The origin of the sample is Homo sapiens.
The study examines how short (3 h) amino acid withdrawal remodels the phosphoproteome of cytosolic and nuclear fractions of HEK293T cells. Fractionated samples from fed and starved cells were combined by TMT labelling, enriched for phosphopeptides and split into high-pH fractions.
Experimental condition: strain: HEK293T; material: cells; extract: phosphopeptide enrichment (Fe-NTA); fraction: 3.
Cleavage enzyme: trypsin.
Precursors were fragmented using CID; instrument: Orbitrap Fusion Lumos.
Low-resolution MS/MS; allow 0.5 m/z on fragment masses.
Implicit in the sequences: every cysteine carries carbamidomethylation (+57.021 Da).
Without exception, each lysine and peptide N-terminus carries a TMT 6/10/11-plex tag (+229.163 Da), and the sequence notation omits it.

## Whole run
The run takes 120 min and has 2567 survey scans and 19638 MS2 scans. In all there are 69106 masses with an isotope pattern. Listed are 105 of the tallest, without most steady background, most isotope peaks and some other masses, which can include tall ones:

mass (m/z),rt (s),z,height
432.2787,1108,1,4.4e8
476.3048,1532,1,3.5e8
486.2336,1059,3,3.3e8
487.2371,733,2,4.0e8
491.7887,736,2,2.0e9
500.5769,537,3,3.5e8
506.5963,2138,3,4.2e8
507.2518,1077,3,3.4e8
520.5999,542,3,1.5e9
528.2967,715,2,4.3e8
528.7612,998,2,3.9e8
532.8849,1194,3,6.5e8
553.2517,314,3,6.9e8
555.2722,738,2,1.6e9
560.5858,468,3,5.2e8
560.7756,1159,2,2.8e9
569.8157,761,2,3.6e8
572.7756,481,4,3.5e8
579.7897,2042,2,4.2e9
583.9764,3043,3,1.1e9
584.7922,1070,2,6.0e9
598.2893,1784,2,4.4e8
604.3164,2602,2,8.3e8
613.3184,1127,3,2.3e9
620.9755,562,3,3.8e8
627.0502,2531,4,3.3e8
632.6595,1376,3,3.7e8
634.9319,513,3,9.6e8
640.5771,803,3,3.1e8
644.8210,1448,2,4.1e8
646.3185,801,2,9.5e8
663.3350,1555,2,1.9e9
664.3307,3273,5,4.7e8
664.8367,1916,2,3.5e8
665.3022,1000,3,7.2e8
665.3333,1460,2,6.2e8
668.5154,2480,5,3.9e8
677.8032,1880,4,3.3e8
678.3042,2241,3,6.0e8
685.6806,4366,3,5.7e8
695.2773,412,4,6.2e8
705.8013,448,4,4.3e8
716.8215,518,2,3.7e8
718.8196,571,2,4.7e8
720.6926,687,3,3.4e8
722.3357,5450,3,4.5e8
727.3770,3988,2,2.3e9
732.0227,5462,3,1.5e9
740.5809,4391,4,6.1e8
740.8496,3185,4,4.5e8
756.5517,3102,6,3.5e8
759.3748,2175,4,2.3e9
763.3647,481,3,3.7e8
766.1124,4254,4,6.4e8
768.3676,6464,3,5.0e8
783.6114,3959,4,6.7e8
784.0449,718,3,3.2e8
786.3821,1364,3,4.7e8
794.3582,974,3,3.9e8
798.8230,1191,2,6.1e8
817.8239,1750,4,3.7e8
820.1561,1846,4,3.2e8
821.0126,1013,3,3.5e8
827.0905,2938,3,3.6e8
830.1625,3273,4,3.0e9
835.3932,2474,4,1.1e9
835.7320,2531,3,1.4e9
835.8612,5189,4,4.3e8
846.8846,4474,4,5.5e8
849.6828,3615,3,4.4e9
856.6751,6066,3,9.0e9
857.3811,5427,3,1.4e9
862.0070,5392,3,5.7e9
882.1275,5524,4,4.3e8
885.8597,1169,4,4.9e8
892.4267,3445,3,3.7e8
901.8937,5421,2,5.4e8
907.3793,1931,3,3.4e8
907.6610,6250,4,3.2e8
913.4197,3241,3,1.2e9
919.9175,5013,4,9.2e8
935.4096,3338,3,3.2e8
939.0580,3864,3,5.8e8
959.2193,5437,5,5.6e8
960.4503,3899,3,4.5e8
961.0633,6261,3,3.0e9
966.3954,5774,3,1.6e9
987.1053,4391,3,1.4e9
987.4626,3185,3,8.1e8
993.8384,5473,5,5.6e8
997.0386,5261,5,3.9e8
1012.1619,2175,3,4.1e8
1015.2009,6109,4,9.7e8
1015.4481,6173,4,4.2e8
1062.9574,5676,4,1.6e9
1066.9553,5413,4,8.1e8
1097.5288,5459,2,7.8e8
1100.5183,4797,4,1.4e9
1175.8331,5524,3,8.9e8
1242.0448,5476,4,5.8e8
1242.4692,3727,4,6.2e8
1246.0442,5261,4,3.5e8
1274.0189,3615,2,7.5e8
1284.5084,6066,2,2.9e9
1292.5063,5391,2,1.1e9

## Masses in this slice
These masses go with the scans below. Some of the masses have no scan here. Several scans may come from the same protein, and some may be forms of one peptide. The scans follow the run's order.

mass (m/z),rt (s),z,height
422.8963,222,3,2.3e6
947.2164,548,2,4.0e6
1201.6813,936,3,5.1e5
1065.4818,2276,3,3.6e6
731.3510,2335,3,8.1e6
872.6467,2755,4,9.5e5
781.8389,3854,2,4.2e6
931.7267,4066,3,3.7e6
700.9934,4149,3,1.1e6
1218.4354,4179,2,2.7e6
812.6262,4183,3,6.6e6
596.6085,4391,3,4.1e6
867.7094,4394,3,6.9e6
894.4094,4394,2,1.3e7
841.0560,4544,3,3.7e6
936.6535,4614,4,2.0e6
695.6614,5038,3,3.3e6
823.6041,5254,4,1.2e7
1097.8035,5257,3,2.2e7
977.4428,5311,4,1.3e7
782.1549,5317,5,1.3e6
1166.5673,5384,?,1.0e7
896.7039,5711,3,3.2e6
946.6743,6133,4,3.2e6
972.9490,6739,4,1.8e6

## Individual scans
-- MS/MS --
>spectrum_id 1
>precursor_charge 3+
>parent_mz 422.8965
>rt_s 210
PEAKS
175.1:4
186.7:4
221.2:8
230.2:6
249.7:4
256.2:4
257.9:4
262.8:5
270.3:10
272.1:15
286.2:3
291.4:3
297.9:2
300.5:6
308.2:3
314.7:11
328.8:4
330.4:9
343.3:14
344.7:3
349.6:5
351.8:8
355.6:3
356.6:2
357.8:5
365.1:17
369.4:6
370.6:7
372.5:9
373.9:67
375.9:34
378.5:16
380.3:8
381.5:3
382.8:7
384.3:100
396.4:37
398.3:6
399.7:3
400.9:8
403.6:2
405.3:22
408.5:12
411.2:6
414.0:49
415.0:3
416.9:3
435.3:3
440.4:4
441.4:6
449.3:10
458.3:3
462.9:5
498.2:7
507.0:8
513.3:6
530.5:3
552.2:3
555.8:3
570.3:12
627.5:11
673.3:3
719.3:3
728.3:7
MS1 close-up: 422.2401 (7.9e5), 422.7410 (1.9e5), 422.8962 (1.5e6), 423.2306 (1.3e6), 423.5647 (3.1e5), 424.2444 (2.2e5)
Best candidate: IGAVGQAVS(+79.97)R (0.30)
Assigned peaks:
* 414.0 = b_7++
* 378.5 = b_6++
* 343.3 = b_1 or y_3-H3PO4
* 570.3 = b_4
* 627.5 = b_5
* 372.5 = a_2
* 221.2 = y_3++
* 441.4 = y_3
* 175.1 = y_1

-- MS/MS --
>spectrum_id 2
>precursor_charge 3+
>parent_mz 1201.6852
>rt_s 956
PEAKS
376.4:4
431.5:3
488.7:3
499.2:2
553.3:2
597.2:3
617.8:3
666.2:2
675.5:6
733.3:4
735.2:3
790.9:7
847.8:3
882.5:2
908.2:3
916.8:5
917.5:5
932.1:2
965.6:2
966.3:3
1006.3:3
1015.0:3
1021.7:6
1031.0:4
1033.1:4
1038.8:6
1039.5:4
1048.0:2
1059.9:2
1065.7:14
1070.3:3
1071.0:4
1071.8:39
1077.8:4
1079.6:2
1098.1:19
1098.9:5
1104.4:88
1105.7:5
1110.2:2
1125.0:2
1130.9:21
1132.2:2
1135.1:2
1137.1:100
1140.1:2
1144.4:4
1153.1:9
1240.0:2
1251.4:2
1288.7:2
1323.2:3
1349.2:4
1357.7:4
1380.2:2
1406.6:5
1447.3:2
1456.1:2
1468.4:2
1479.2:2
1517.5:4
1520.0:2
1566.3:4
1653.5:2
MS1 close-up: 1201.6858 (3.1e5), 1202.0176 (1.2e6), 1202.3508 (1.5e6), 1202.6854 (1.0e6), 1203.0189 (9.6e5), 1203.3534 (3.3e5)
Best candidate: unassigned

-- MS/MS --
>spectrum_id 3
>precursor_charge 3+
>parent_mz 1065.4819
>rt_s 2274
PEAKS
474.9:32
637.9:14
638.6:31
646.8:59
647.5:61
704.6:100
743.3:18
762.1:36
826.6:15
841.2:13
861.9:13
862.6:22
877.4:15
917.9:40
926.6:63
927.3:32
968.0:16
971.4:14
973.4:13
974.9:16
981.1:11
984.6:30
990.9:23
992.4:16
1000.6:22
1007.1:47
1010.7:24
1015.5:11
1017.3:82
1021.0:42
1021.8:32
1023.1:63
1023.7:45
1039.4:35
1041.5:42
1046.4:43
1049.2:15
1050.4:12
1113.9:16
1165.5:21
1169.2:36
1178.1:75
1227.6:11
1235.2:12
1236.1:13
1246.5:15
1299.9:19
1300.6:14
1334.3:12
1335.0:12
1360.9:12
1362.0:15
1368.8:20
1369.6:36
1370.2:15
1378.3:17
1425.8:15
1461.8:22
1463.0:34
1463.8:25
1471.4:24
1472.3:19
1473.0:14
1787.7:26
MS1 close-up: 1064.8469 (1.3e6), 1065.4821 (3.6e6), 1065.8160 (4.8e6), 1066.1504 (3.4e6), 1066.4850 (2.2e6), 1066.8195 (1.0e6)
Best candidate: LS(+79.97)SEDEEEDEAEDDQSEASGKK (0.50); LSS(+79.97)EDEEEDEAEDDQSEASGKK (0.50)
Assigned peaks for the first candidate:
* 704.6 = y_9++
* 926.6 = y_13++
* 1007.1 = b_15-H2O++
* 762.1 = y_10++
* 474.9 = y_5++
* 1787.7 = b_13
* 1010.7 = b_16-H3PO4++
* 1299.9 = y_19++
* 743.3 = b_5-H3PO4
* 826.6 = y_11++
* 877.4 = y_4
* 861.9 = y_12++
* 841.2 = b_5
* 1235.2 = y_18++
* 1334.3 = y_20-H2O++

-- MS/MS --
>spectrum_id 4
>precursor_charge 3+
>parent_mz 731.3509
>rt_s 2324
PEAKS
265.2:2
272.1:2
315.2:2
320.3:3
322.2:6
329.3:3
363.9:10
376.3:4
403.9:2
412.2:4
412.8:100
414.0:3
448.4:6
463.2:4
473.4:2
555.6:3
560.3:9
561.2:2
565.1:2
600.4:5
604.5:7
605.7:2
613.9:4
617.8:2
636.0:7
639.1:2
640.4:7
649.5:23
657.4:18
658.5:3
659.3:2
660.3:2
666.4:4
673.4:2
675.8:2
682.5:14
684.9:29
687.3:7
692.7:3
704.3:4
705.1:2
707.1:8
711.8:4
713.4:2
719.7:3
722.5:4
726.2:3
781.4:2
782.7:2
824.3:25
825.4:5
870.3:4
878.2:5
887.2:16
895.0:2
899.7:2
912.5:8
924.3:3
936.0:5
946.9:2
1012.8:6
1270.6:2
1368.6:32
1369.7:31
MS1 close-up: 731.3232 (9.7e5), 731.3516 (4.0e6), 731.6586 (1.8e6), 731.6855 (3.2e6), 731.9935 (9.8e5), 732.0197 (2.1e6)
Best candidate: APS(+79.97)PPPPGSEAAPS(+79.97)PSK (0.70); APSPPPPGS(+79.97)EAAPS(+79.97)PSK (0.20)
Assigned peaks for the first candidate:
* 412.8 = y_5++
* 1368.6 = b_12
* 1369.7 = b_12 iso1
* 684.9 = b_12++
* 824.3 = y_5
* 649.5 = b_11++
* 363.9 = y_5-H3PO4++
* 560.3 = y_3
* 912.5 = b_8-H3PO4
* 636.0 = b_12-H3PO4++
* 640.4 = b_11-H2O++
* 448.4 = y_6++
* 600.4 = b_11-H3PO4++
* 825.4 = y_5 iso1
* 463.2 = y_2
* 376.3 = y_1
* 613.9 = b_10++
* 675.8 = b_12-H2O++
* 1270.6 = b_12-H3PO4
* 561.2 = y_3 iso1

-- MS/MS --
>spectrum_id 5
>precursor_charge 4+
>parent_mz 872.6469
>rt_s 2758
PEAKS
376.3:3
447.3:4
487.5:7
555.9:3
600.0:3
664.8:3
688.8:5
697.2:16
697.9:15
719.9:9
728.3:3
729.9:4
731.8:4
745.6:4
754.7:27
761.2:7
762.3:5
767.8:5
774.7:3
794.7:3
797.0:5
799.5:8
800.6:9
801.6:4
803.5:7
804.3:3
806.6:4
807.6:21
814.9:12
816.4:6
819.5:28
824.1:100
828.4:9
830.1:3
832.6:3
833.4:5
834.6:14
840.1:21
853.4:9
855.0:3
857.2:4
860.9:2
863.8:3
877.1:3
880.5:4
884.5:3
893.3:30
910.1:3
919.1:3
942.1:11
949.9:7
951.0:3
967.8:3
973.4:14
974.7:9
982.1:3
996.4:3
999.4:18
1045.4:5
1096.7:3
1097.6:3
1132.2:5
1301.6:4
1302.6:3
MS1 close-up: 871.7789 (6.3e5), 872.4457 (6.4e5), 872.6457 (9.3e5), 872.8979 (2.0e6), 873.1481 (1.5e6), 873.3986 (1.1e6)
Best candidate: ESPGQAGMNSIHS(+79.97)PGPAS(+79.97)PVSHPDGQEAK (0.90); ESPGQAGMNSIHS(+79.97)PGPASPVS(+79.97)HPDGQEAK (0.10)
Assigned peaks for the first candidate:
* 893.3 = y_15++
* 754.7 = b_13-H3PO4++
* 999.4 = b_18-H3PO4++
* 697.2 = y_11++ or y_18-H3PO4+++
* 973.4 = y_7
* 834.6 = y_21+++
* 942.1 = y_16++
* 828.4 = a_7 or y_21-H2O+++
* 719.9 = b_12++
* 799.5 = b_6
* 1301.6 = b_11
* 731.8 = y_12-H3PO4++
* 447.3 = y_2
* 376.3 = y_1
* 728.3 = b_5
* 1302.6 = b_11 iso1

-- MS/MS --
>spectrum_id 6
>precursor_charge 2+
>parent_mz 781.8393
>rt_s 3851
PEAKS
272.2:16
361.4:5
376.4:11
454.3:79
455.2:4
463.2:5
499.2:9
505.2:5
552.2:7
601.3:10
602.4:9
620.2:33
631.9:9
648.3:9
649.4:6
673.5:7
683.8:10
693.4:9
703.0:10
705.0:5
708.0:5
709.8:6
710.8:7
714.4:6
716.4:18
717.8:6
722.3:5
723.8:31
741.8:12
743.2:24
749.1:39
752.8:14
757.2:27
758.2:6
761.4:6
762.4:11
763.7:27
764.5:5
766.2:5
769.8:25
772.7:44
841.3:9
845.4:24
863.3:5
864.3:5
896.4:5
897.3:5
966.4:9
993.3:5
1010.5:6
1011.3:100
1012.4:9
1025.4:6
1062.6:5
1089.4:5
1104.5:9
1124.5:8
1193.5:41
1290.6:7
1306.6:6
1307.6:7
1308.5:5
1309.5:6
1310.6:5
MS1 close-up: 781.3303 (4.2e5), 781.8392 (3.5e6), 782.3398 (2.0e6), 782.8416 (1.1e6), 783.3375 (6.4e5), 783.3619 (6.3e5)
Best candidate: MGSDEFDIS(+79.97)PR (0.99)
Assigned peaks:
* 1011.3 = b_7
* 454.3 = y_4-H3PO4
* 772.7 = precursor-H2O++
* 1193.5 = b_9-H3PO4
* 749.1 = b_5
* 620.2 = b_4
* 845.4 = y_7-H3PO4
* 716.4 = y_6-H3PO4
* 272.2 = y_2
* 1012.4 = b_7 iso1
* 1104.5 = y_10-H3PO4
* 1124.5 = b_8
* 552.2 = y_4
* 1290.6 = b_10-H3PO4
* 896.4 = b_6
* 505.2 = b_3
* 993.3 = b_7-H2O
* 455.2 = y_4-H3PO4 iso1

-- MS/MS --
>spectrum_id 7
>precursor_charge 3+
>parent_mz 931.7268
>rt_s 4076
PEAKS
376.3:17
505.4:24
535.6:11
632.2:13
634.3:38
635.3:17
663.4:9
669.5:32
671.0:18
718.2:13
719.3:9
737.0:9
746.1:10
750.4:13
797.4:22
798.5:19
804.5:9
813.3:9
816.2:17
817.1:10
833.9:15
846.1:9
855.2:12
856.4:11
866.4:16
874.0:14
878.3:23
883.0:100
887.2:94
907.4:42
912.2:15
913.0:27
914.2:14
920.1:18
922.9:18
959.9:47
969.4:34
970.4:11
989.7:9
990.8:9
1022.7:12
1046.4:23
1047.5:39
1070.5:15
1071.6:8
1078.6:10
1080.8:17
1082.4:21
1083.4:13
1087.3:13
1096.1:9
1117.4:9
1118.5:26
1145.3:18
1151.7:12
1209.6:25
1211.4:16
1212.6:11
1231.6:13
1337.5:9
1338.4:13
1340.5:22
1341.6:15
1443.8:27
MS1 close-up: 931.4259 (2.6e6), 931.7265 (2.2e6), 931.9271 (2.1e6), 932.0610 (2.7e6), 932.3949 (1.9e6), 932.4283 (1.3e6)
Best candidate: FEDEGAGFEESS(+79.97)ETGDYEEK (0.50); FEDEGAGFEES(+79.97)SETGDYEEK (0.50)
Assigned peaks for the first candidate:
* 907.4 = a_7
* 634.3 = y_3
* 969.4 = y_6
* 913.0 = b_14++
* 505.4 = y_2
* 878.3 = b_6
* 1340.5 = b_10
* 797.4 = y_4
* 1082.4 = b_8
* 1145.3 = b_18++
* 671.0 = b_10++
* 1080.8 = b_17++
* 635.3 = y_3 iso1
* 376.3 = y_1
* 1211.4 = b_9
* 912.2 = y_5
* 1070.5 = y_7
* 1341.6 = b_10 iso1
* 1087.3 = y_17++
* 750.4 = b_4
* 1083.4 = b_8 iso1
* 1022.7 = y_16++
* 1212.6 = b_9 iso1
* 970.4 = y_6 iso1
* 1096.1 = b_18-H3PO4++
* 813.3 = b_13-H3PO4++
* 1071.6 = y_7 iso1

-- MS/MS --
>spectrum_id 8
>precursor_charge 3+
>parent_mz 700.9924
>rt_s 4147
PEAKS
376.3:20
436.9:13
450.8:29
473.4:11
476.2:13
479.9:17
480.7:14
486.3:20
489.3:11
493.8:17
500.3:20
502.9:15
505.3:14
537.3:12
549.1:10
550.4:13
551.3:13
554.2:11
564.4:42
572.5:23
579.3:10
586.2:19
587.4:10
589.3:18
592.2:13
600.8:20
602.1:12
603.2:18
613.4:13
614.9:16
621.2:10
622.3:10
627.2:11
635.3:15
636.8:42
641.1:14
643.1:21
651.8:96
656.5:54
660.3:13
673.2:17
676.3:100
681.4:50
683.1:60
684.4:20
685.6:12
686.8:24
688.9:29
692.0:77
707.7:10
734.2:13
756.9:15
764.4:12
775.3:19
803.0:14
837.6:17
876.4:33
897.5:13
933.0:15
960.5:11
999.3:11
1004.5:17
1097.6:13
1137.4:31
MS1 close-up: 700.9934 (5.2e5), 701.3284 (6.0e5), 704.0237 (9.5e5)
Best candidate: M(+15.99)EDIS(+79.97)PVQTDALDSVR (0.99)
Assigned peaks:
* 692.0 = y_13-H3PO4++
* 564.4 = b_8-H3PO4++
* 876.4 = y_8
* 600.8 = y_11++
* 684.4 = y_12++
* 775.3 = y_7
* 603.2 = b_3-H2O
* 589.3 = y_5
* 1004.5 = y_9
* 614.9 = b_9-H3PO4++
* 756.9 = b_11++
* 502.9 = y_9++
* 476.2 = y_4
* 613.4 = b_8++
* 1097.6 = b_7
* 660.3 = y_6
* 734.2 = b_4
* 764.4 = b_12-H3PO4++
* 621.2 = b_3

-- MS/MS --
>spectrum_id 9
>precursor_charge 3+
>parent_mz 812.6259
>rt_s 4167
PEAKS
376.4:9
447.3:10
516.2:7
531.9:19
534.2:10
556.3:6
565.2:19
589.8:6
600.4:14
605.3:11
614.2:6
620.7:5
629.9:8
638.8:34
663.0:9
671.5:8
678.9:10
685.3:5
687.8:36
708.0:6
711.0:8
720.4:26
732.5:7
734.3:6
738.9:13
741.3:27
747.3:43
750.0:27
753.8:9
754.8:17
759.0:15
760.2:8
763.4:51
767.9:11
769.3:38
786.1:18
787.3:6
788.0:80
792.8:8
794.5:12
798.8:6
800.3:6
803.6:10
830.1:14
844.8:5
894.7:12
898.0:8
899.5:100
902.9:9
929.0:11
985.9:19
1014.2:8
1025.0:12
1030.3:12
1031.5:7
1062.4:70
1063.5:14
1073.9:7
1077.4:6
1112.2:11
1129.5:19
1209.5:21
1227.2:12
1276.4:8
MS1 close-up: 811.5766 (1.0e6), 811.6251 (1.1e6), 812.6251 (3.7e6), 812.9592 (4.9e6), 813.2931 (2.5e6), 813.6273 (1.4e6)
Best candidate: YYDDIYFDS(+79.97)DS(+79.97)EDEDR (0.99)
Assigned peaks:
* 899.5 = b_5
* 1062.4 = b_6
* 769.3 = y_11++
* 687.8 = y_10++
* 638.8 = y_10-H3PO4++
* 720.4 = y_11-H3PO4++
* 1209.5 = b_7
* 565.2 = y_9-H3PO4++
* 531.9 = b_6++
* 754.8 = b_10-H3PO4++
* 830.1 = y_6
* 1063.5 = b_6 iso1
* 1227.2 = y_9
* 1025.0 = b_14-H3PO4++
* 1112.2 = y_8
* 803.6 = b_10++
* 534.2 = y_4
* 902.9 = b_12-H3PO4++
* 760.2 = y_11-H2O++
* 1276.4 = y_10-H3PO4
* 1073.9 = b_14++
* 516.2 = y_4-H2O
* 556.3 = b_2
* 614.2 = y_9++

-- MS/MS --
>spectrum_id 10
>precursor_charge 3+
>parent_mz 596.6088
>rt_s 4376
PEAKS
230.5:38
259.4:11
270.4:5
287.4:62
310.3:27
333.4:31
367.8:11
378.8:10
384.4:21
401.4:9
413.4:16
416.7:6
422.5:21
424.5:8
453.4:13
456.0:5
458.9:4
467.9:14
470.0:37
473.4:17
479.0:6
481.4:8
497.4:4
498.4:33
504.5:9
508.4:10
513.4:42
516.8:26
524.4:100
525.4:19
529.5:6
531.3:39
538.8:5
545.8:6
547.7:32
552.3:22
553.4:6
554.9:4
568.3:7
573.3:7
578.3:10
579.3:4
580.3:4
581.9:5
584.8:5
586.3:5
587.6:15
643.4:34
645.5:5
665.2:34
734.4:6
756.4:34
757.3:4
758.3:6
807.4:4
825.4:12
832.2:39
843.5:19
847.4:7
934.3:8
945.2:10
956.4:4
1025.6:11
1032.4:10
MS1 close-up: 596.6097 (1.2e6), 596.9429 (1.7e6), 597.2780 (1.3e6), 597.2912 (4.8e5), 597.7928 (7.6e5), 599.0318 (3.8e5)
Best candidate: GEIGGLSLS(+79.97)PS(+79.97)PER (0.99)
Assigned peaks:
* 524.4 = y_9-H3PO4++
* 287.4 = b_1
* 513.4 = b_9-H3PO4++
* 832.2 = y_6
* 470.0 = b_8-H2O++
* 756.4 = b_6
* 665.2 = y_5
* 643.4 = b_5
* 333.4 = y_5++
* 516.8 = y_8++
* 422.5 = b_7++
* 843.5 = b_7
* 473.4 = y_7++
* 413.4 = b_7-H2O++
* 467.9 = y_8-H3PO4++
* 825.4 = b_7-H2O
* 1025.6 = b_9-H3PO4
* 367.8 = y_6-H3PO4++
* 1032.4 = y_8
* 945.2 = y_7
* 401.4 = y_3
* 424.5 = y_7-H3PO4++
* 847.4 = y_7-H3PO4
* 573.3 = y_9++
* 758.3 = b_13-H3PO4++
* 416.7 = y_6++
* 734.4 = y_6-H3PO4
* 479.0 = b_8++
* 529.5 = b_3
* 586.3 = b_4
* 645.5 = b_11-H3PO4++
* 807.4 = b_13++
* 956.4 = b_8
* 757.3 = b_6 iso1

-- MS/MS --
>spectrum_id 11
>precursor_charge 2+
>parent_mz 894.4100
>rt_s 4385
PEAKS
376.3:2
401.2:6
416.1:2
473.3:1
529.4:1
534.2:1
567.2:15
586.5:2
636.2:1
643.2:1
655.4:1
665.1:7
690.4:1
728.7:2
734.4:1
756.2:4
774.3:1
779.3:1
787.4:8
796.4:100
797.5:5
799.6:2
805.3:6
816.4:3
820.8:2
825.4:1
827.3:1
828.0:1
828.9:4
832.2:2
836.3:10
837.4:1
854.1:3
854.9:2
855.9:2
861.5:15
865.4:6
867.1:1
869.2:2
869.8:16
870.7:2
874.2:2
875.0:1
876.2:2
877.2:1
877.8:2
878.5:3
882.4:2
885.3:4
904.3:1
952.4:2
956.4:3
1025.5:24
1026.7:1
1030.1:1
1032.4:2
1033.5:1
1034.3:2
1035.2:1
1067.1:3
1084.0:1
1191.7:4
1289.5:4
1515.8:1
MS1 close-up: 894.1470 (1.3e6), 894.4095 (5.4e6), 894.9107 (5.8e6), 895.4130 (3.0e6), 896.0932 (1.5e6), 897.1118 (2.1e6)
Same neutral mass as scan 10, at another charge and at about the same time. Recurring here: scan 10's b_6, b_8, y_3 and y_5.
Best candidate: GEIGGLSLS(+79.97)PS(+79.97)PER (0.98)
Assigned peaks:
* 1025.5 = b_9-H3PO4
* 567.2 = y_5-H3PO4
* 665.1 = y_5
* 401.2 = y_3
* 885.3 = precursor-H2O++
* 1289.5 = b_11-H3PO4
* 756.2 = b_6
* 956.4 = b_8
* 1026.7 = b_9-H3PO4 iso1

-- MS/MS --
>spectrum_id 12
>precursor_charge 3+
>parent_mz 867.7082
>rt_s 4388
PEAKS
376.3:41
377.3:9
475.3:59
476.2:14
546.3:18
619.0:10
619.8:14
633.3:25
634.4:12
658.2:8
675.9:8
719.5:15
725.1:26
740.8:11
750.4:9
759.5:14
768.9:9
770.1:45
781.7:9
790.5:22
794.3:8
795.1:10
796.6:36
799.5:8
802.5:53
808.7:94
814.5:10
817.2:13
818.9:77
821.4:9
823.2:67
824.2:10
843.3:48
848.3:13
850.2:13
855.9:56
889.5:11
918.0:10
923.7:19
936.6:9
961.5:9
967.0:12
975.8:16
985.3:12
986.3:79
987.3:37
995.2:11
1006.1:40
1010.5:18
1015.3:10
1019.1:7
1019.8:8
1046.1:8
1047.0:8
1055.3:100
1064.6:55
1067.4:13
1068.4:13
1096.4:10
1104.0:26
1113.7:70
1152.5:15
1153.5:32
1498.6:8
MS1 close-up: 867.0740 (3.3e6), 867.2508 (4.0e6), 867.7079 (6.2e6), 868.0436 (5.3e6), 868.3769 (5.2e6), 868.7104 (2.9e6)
Best candidate: ESS(+79.97)PLYS(+79.97)PTFS(+79.97)DSTSAVK (0.15); ESS(+79.97)PLYS(+79.97)PTFSDS(+79.97)TSAVK (0.10); ESS(+79.97)PLYS(+79.97)PTFSDST(+79.97)SAVK (0.10)
Assigned peaks for the first candidate:
* 1055.3 = b_7-H3PO4 or b_16-H2O++
* 808.7 = y_12++
* 986.3 = b_6
* 1113.7 = b_17++
* 823.2 = b_5
* 475.3 = y_2
* 376.3 = y_1
* 987.3 = b_6 iso1
* 1153.5 = b_7
* 725.1 = y_11++
* 633.3 = y_4
* 546.3 = y_3
* 975.8 = b_14-H2O++
* 1152.5 = b_8-H3PO4 or y_9-H3PO4
* 759.5 = y_12-H3PO4++
* 476.2 = y_2 iso1
* 985.3 = b_14++
* 634.4 = y_4 iso1
* 995.2 = y_15++
* 740.8 = b_10-H2O++
* 824.2 = b_5 iso1
* 1015.3 = b_16-H3PO4++
* 936.6 = y_7
* 821.4 = y_6
* 377.3 = y_1 iso1
* 675.9 = y_11-H3PO4++
* 1498.6 = b_10
* 799.5 = y_12-H2O++
* 1019.1 = b_15-H2O++

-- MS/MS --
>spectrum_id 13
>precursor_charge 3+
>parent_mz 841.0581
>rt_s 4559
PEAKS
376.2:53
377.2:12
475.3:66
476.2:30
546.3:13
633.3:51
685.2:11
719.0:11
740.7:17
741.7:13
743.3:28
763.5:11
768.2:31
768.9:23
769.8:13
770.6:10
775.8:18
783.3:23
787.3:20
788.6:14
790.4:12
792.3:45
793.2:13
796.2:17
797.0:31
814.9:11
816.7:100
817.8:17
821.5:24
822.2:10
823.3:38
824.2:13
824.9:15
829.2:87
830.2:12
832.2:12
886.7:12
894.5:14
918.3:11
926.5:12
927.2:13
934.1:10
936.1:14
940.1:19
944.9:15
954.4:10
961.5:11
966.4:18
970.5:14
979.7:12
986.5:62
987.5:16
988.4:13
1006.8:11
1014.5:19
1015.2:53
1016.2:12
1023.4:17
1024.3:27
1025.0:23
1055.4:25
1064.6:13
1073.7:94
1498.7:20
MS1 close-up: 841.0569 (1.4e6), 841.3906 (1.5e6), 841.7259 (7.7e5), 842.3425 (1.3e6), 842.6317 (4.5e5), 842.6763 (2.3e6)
Best candidate: ESS(+79.97)PLYS(+79.97)PTFSDSTSAVK (0.70); ES(+79.97)SPLYS(+79.97)PTFSDSTSAVK (0.20)
Assigned peaks for the first candidate:
* 1073.7 = b_17++
* 475.3 = y_2
* 986.5 = b_6
* 1015.2 = b_16-H2O++
* 376.2 = y_1
* 633.3 = y_4
* 823.3 = b_5
* 768.2 = y_12++
* 1024.3 = b_17-H3PO4++ or b_16++
* 1055.4 = b_7-H3PO4
* 821.5 = y_6
* 1498.7 = b_10
* 1023.4 = y_8
* 987.5 = b_6 iso1
* 944.9 = b_14++
* 894.5 = b_13++
* 936.1 = b_14-H2O++
* 824.2 = b_5 iso1
* 1064.6 = b_17-H2O++
* 546.3 = y_3
* 377.2 = y_1 iso1
* 685.2 = y_11++

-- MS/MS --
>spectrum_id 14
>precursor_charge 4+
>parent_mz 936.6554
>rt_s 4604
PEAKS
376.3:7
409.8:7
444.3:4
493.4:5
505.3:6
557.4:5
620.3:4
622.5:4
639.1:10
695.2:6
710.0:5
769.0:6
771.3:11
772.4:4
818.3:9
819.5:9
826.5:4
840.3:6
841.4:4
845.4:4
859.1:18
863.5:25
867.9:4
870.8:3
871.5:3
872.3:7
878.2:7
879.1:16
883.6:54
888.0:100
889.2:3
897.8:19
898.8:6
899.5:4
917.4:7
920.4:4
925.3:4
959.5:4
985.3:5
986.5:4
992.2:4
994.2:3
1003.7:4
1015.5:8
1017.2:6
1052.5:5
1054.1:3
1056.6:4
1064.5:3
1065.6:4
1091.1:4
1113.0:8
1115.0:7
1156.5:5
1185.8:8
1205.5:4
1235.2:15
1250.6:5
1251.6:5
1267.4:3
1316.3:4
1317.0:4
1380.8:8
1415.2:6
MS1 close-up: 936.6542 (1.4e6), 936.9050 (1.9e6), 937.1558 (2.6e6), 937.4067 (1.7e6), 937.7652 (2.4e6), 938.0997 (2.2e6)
Best candidate: TLEVVS(+79.97)PSQS(+79.97)VTGSAGHT(+79.97)PYYQS(+79.97)PTDEK (0.30); TLEVVS(+79.97)PS(+79.97)QSVTGSAGHT(+79.97)PYYQS(+79.97)PTDEK (0.15); TLEVVS(+79.97)PSQS(+79.97)VTGS(+79.97)AGHTPYYQS(+79.97)PTDEK (0.15); TLEVVS(+79.97)PS(+79.97)QSVTGS(+79.97)AGHTPYYQS(+79.97)PTDEK (0.05)
Assigned peaks for the first candidate:
* 859.1 = y_11++
* 879.1 = y_12-H3PO4++
* 771.3 = b_5
* 639.1 = y_8++
* 818.3 = y_5
* 840.3 = b_6-H3PO4
* 505.3 = y_2
* 1250.6 = b_9
* 985.3 = y_6
* 841.4 = b_6-H3PO4 iso1
* 772.4 = b_5 iso1
* 620.3 = y_3
* 867.9 = b_15-H3PO4++
* 1065.6 = y_17-H3PO4++
* 920.4 = b_6-H2O

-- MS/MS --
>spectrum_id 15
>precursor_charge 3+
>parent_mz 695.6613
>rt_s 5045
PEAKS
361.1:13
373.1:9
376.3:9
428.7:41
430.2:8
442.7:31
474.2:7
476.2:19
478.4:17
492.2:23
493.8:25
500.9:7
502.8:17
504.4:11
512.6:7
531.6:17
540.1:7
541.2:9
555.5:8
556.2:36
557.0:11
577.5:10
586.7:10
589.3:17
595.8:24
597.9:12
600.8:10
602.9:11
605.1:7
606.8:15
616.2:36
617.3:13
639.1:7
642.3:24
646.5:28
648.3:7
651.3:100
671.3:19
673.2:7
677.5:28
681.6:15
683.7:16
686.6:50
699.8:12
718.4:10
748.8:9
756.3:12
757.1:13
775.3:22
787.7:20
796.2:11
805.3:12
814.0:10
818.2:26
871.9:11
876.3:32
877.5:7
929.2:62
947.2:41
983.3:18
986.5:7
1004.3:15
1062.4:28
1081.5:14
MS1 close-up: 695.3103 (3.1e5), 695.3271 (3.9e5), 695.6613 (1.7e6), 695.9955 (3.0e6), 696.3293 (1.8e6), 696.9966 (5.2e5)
Relative to scan 8, this peptide measures about 15.99 Da lighter. Recurring here: that scan's y_4, y_5, y_7, y_8, y_9, y_9++ and y_11++. Shifted by that mass, divided by the ion's charge: scan 8's b_4 to 718.4, b_7 to 1081.5, b_11++ to 748.8.
Best candidate: MEDIS(+79.97)PVQTDALDSVR (0.99)
Assigned peaks:
* 556.2 = b_8-H3PO4++
* 876.3 = y_8
* 642.3 = y_6-H2O
* 775.3 = y_7
* 476.2 = y_4
* 502.8 = y_9++
* 589.3 = y_5
* 606.8 = b_9-H3PO4++
* 1004.3 = y_9
* 1081.5 = b_7
* 361.1 = y_3 or b_1
* 756.3 = b_12-H3PO4++
* 699.8 = b_11-H3PO4++
* 805.3 = b_12++
* 718.4 = b_4
* 814.0 = b_13-H3PO4++ or y_15-H3PO4++
* 600.8 = y_11++
* 748.8 = b_11++
* 986.5 = y_9-H2O

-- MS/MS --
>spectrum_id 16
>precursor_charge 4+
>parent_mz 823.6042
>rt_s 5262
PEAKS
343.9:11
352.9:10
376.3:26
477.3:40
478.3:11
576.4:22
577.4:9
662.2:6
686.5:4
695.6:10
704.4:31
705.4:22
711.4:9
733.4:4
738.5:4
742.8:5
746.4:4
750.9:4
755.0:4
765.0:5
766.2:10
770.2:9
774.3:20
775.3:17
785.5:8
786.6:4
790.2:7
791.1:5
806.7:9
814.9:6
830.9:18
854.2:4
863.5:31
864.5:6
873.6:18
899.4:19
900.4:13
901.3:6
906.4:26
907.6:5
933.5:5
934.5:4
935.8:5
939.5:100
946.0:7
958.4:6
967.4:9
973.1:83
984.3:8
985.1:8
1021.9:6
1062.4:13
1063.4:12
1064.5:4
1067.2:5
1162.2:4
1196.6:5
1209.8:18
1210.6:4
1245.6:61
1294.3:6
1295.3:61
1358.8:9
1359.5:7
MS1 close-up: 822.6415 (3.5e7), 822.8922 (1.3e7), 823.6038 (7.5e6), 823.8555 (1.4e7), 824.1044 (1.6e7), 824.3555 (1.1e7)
Best candidate: YYDDIYFDS(+79.97)DS(+79.97)EDEDRAVQVTK (0.98)
Assigned peaks:
* 477.3 = y_2
* 704.4 = y_4
* 376.3 = y_1
* 576.4 = y_3
* 899.4 = b_5
* 1209.8 = b_16++
* 900.4 = b_5 iso1
* 1062.4 = b_6
* 478.3 = y_2 iso1
* 352.9 = y_4++
* 967.4 = y_21+++
* 1358.8 = b_19++ or b_20-H3PO4++
* 577.4 = y_3 iso1
* 984.3 = y_14++
* 785.5 = y_5-H2O
* 750.9 = y_11-H2O++
* 686.5 = y_4-H2O
* 786.6 = y_5-H2O iso1

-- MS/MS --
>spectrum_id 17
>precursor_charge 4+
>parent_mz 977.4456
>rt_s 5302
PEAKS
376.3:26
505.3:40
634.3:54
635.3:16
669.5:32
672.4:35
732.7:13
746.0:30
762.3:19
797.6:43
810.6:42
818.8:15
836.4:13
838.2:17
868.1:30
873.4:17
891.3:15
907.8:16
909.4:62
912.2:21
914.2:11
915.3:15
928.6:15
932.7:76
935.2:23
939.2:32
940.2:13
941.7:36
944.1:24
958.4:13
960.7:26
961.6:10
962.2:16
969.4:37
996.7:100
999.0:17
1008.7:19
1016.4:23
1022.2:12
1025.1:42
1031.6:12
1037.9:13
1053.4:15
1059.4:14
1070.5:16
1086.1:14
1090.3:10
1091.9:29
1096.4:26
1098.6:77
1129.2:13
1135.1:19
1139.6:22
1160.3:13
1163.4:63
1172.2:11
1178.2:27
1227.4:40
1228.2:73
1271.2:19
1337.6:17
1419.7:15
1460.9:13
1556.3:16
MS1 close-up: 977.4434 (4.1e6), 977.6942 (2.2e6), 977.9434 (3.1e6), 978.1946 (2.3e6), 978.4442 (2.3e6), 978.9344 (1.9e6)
Best candidate: QGVDDIEKFEDEGAGFEESS(+79.97)ETGDYEEK (0.70); QGVDDIEKFEDEGAGFEES(+79.97)SETGDYEEK (0.20); QGVDDIEKFEDEGAGFEESSET(+79.97)GDYEEK (0.05)
Assigned peaks for the first candidate:
* 996.7 = b_14++
* 1098.6 = b_16++
* 932.7 = b_12++
* 1163.4 = b_17++
* 909.4 = y_14-H3PO4++
* 634.3 = y_3
* 1025.1 = b_15++
* 810.6 = b_10++
* 1227.4 = b_18++
* 505.3 = y_2
* 969.4 = y_6
* 672.4 = b_8++
* 746.0 = b_9++
* 868.1 = b_11++
* 376.3 = y_1
* 1271.2 = b_19++
* 1070.5 = y_7
* 635.3 = y_3 iso1
* 1037.9 = y_17-H3PO4++
* 958.4 = y_14++

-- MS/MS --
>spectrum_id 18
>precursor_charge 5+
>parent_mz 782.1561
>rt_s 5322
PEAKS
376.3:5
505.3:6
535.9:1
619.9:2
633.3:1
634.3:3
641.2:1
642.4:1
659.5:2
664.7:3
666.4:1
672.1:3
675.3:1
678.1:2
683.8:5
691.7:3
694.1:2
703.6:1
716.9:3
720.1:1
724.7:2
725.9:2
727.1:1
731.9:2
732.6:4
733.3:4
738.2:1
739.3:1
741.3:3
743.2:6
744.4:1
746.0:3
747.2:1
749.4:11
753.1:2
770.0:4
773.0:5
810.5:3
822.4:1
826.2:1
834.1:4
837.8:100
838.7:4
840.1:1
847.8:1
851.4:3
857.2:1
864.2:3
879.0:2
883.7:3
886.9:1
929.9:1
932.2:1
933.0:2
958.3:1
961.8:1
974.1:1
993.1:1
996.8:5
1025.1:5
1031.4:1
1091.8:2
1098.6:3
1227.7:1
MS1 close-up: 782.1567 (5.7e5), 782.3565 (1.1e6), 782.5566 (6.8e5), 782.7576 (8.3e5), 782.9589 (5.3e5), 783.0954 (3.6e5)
Best candidate: QGVDDIEKFEDEGAGFEESS(+79.97)ETGDYEEK (0.45); QGVDDIEKFEDEGAGFEES(+79.97)SETGDYEEK (0.25); QGVDDIEKFEDEGAGFEESSETGDY(+79.97)EEK (0.20); QGVDDIEKFEDEGAGFEESSET(+79.97)GDYEEK (0.10)
Assigned peaks for the first candidate:
* 505.3 = y_2
* 996.8 = b_14++
* 376.3 = y_1
* 1025.1 = b_15++
* 683.8 = y_9++
* 634.3 = y_3
* 810.5 = b_10++
* 746.0 = b_9++
* 1098.6 = b_16++

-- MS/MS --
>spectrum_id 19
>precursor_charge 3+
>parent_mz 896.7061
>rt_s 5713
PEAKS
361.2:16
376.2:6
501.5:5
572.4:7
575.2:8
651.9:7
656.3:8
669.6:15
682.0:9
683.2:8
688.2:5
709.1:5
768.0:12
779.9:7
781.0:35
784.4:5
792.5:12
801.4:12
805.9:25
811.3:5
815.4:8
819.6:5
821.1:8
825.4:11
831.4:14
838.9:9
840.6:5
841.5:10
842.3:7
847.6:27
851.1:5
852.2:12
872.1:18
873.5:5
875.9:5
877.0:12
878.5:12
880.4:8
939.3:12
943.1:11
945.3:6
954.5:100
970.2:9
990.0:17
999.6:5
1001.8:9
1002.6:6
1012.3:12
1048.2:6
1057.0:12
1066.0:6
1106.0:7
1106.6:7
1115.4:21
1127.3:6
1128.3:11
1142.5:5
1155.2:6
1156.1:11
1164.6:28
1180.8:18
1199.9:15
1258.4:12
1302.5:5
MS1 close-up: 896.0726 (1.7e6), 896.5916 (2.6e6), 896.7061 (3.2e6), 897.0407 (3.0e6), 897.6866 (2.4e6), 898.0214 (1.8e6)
Best candidate: SQS(+79.97)SSLLDMGNMS(+79.97)ASDLDVADR (0.20); SQSSS(+79.97)LLDMGNMS(+79.97)ASDLDVADR (0.15); SQS(+79.97)SSLLDMGNMSAS(+79.97)DLDVADR (0.10); SQSS(+79.97)SLLDMGNMS(+79.97)ASDLDVADR (0.10)
Assigned peaks for the first candidate:
* 781.0 = b_12++
* 1164.6 = b_19++
* 1115.4 = b_19-H3PO4++ or b_18++
* 990.0 = y_19-H3PO4++
* 361.2 = y_3
* 1199.9 = b_20++
* 1012.3 = b_7
* 1258.4 = b_9
* 801.4 = b_6-H3PO4
* 1128.3 = y_10
* 838.9 = y_15++
* 815.4 = b_13-H3PO4++
* 575.2 = y_5
* 1106.0 = b_18-H2O++
* 1066.0 = b_18-H3PO4++
* 1127.3 = b_8

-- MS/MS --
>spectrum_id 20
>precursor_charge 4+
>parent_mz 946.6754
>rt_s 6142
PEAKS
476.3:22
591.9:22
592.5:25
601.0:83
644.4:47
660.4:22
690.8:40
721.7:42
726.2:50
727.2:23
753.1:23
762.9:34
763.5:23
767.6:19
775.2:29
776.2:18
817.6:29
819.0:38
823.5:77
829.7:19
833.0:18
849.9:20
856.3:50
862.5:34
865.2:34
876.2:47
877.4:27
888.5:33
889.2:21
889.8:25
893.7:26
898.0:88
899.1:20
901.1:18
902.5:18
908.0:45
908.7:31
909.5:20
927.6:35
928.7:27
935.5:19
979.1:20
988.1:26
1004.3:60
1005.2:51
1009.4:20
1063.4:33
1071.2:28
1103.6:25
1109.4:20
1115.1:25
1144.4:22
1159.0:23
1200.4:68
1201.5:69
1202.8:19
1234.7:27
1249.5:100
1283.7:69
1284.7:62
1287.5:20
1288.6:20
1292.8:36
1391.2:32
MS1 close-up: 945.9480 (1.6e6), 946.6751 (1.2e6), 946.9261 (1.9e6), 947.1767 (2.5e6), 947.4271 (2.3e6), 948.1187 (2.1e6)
Best candidate: SGS(+79.97)ET(+79.97)PDGPLS(+79.97)PGKMEDISPVQTDALDSVR (0.45); S(+79.97)GSET(+79.97)PDGPLS(+79.97)PGKMEDISPVQTDALDSVR (0.25); S(+79.97)GS(+79.97)ETPDGPLS(+79.97)PGKMEDISPVQTDALDSVR (0.20)
Assigned peaks for the first candidate:
* 1249.5 = b_18++
* 1200.4 = y_11
* 1004.3 = y_9
* 856.3 = y_21+++ or y_22-H3PO4+++
* 644.4 = y_12++
* 876.2 = y_8
* 1292.8 = b_19++
* 762.9 = y_19+++
* 888.5 = y_16++
* 775.2 = y_7
* 877.4 = y_8 iso1
* 753.1 = b_5-H3PO4
* 1144.4 = y_19++
* 476.3 = y_4
* 660.4 = y_6
* 1287.5 = y_12
* 1288.6 = y_12 iso1
* 776.2 = y_7 iso1
* 833.0 = b_5-H2O

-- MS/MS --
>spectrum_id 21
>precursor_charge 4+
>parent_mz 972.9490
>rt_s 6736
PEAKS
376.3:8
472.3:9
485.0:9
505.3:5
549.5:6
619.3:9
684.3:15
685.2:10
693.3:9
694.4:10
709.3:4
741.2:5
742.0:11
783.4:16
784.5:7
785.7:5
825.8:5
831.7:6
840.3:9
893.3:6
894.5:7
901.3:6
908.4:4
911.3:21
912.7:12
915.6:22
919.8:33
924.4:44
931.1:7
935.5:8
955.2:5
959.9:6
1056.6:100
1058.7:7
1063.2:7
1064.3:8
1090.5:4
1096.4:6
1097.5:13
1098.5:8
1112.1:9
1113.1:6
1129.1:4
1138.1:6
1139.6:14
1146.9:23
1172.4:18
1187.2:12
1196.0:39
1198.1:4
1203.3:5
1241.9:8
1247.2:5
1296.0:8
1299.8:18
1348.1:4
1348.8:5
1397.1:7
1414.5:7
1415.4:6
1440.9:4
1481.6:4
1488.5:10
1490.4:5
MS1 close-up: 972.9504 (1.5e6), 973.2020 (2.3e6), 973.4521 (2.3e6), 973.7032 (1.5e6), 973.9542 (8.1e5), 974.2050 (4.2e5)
Best candidate: ELPDVQGESDSIS(+79.97)PLLLHLEDDDFS(+79.97)ENEK (0.80); ELPDVQGESDS(+79.97)ISPLLLHLEDDDFS(+79.97)ENEK (0.15)
Assigned peaks for the first candidate:
* 911.3 = b_6
* 783.4 = b_5
* 684.3 = b_4
* 1097.5 = b_8
* 742.0 = y_16+++
* 619.3 = y_3
* 1112.1 = y_16++
* 472.3 = b_2
* 485.0 = b_7++
* 376.3 = y_1
* 1241.9 = b_20++
* 1098.5 = b_8 iso1
* 784.5 = b_5 iso1
* 901.3 = y_13-H3PO4++
* 505.3 = y_2
* 1203.3 = y_18-H3PO4++

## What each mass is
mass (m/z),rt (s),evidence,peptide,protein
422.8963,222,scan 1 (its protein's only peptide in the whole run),IGAVGQAVS(+79.97)R (only a guess),"SUN1, if the peptide is right (rests on one peptide)"
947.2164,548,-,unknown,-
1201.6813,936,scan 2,unknown,-
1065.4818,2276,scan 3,LS(+79.97)SEDEEEDEAEDDQSEASGKK (site uncertain),NGDN
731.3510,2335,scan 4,APS(+79.97)PPPPGSEAAPS(+79.97)PSK (site uncertain),SCARF2
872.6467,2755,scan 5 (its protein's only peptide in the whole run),ESPGQAGMNSIHS(+79.97)PGPAS(+79.97)PVSHPDGQEAK (site uncertain),ZSCAN5A (rests on one peptide)
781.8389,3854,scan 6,MGSDEFDIS(+79.97)PR,MGA
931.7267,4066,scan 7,FEDEGAGFEESS(+79.97)ETGDYEEK (site uncertain),MAP1B
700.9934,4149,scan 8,M(+15.99)EDIS(+79.97)PVQTDALDSVR,MGA
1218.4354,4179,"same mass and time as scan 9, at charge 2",YYDDIYFDS(+79.97)DS(+79.97)EDEDR,EAPP
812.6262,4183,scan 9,YYDDIYFDS(+79.97)DS(+79.97)EDEDR,EAPP
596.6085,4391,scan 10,GEIGGLSLS(+79.97)PS(+79.97)PER,SCARF2
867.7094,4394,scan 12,ESS(+79.97)PLYS(+79.97)PTFS(+79.97)DSTSAVK (only a guess),"MAP1B, if the peptide is right"
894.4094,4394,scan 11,GEIGGLSLS(+79.97)PS(+79.97)PER,SCARF2
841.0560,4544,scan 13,ESS(+79.97)PLYS(+79.97)PTFSDSTSAVK (site uncertain),MAP1B
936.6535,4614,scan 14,TLEVVS(+79.97)PSQS(+79.97)VTGSAGHT(+79.97)PYYQS(+79.97)PTDEK (only a guess),"MAP1B, if the peptide is right"
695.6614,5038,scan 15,MEDIS(+79.97)PVQTDALDSVR,MGA
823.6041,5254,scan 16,YYDDIYFDS(+79.97)DS(+79.97)EDEDRAVQVTK,EAPP
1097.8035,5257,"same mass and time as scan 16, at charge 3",YYDDIYFDS(+79.97)DS(+79.97)EDEDRAVQVTK,EAPP
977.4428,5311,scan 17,QGVDDIEKFEDEGAGFEESS(+79.97)ETGDYEEK (site uncertain),MAP1B
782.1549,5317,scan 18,QGVDDIEKFEDEGAGFEESS(+79.97)ETGDYEEK (site uncertain),MAP1B
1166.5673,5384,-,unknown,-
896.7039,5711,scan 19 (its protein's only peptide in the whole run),SQS(+79.97)SSLLDMGNMS(+79.97)ASDLDVADR (only a guess),"EXOC1, if the peptide is right (rests on one peptide)"
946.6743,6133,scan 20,SGS(+79.97)ET(+79.97)PDGPLS(+79.97)PGKMEDISPVQTDALDSVR (site uncertain),MGA
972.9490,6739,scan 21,ELPDVQGESDSIS(+79.97)PLLLHLEDDDFS(+79.97)ENEK (site uncertain),MGA

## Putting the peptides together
- Scans 4, 10 and 11: 2 peptides of Scavenger receptor class F member 2 (SCARF2, Q96GP6). These scans cover residues 643-656 and 685-701 of its 871 residues.
- Scans 6, 8, 15, 20 and 21: 4 peptides of MAX gene-associated protein (MGA, Q8IWI9). These scans cover residues 1412-1441, 2533-2543 and 2886-2914 of its 3065 residues.
- Scans 7, 13, 17 and 18: 3 peptides of Microtubule-associated protein 1B (MAP1B, P46821). These scans cover residues 918-945 and 1791-1808 of its 2468 residues. Scans 12 and 14 may belong here too.
- Scans 9 and 16: 2 peptides of E2F-associated phosphoprotein (EAPP, Q56P03). These scans cover residues 101-122 of its 285 residues.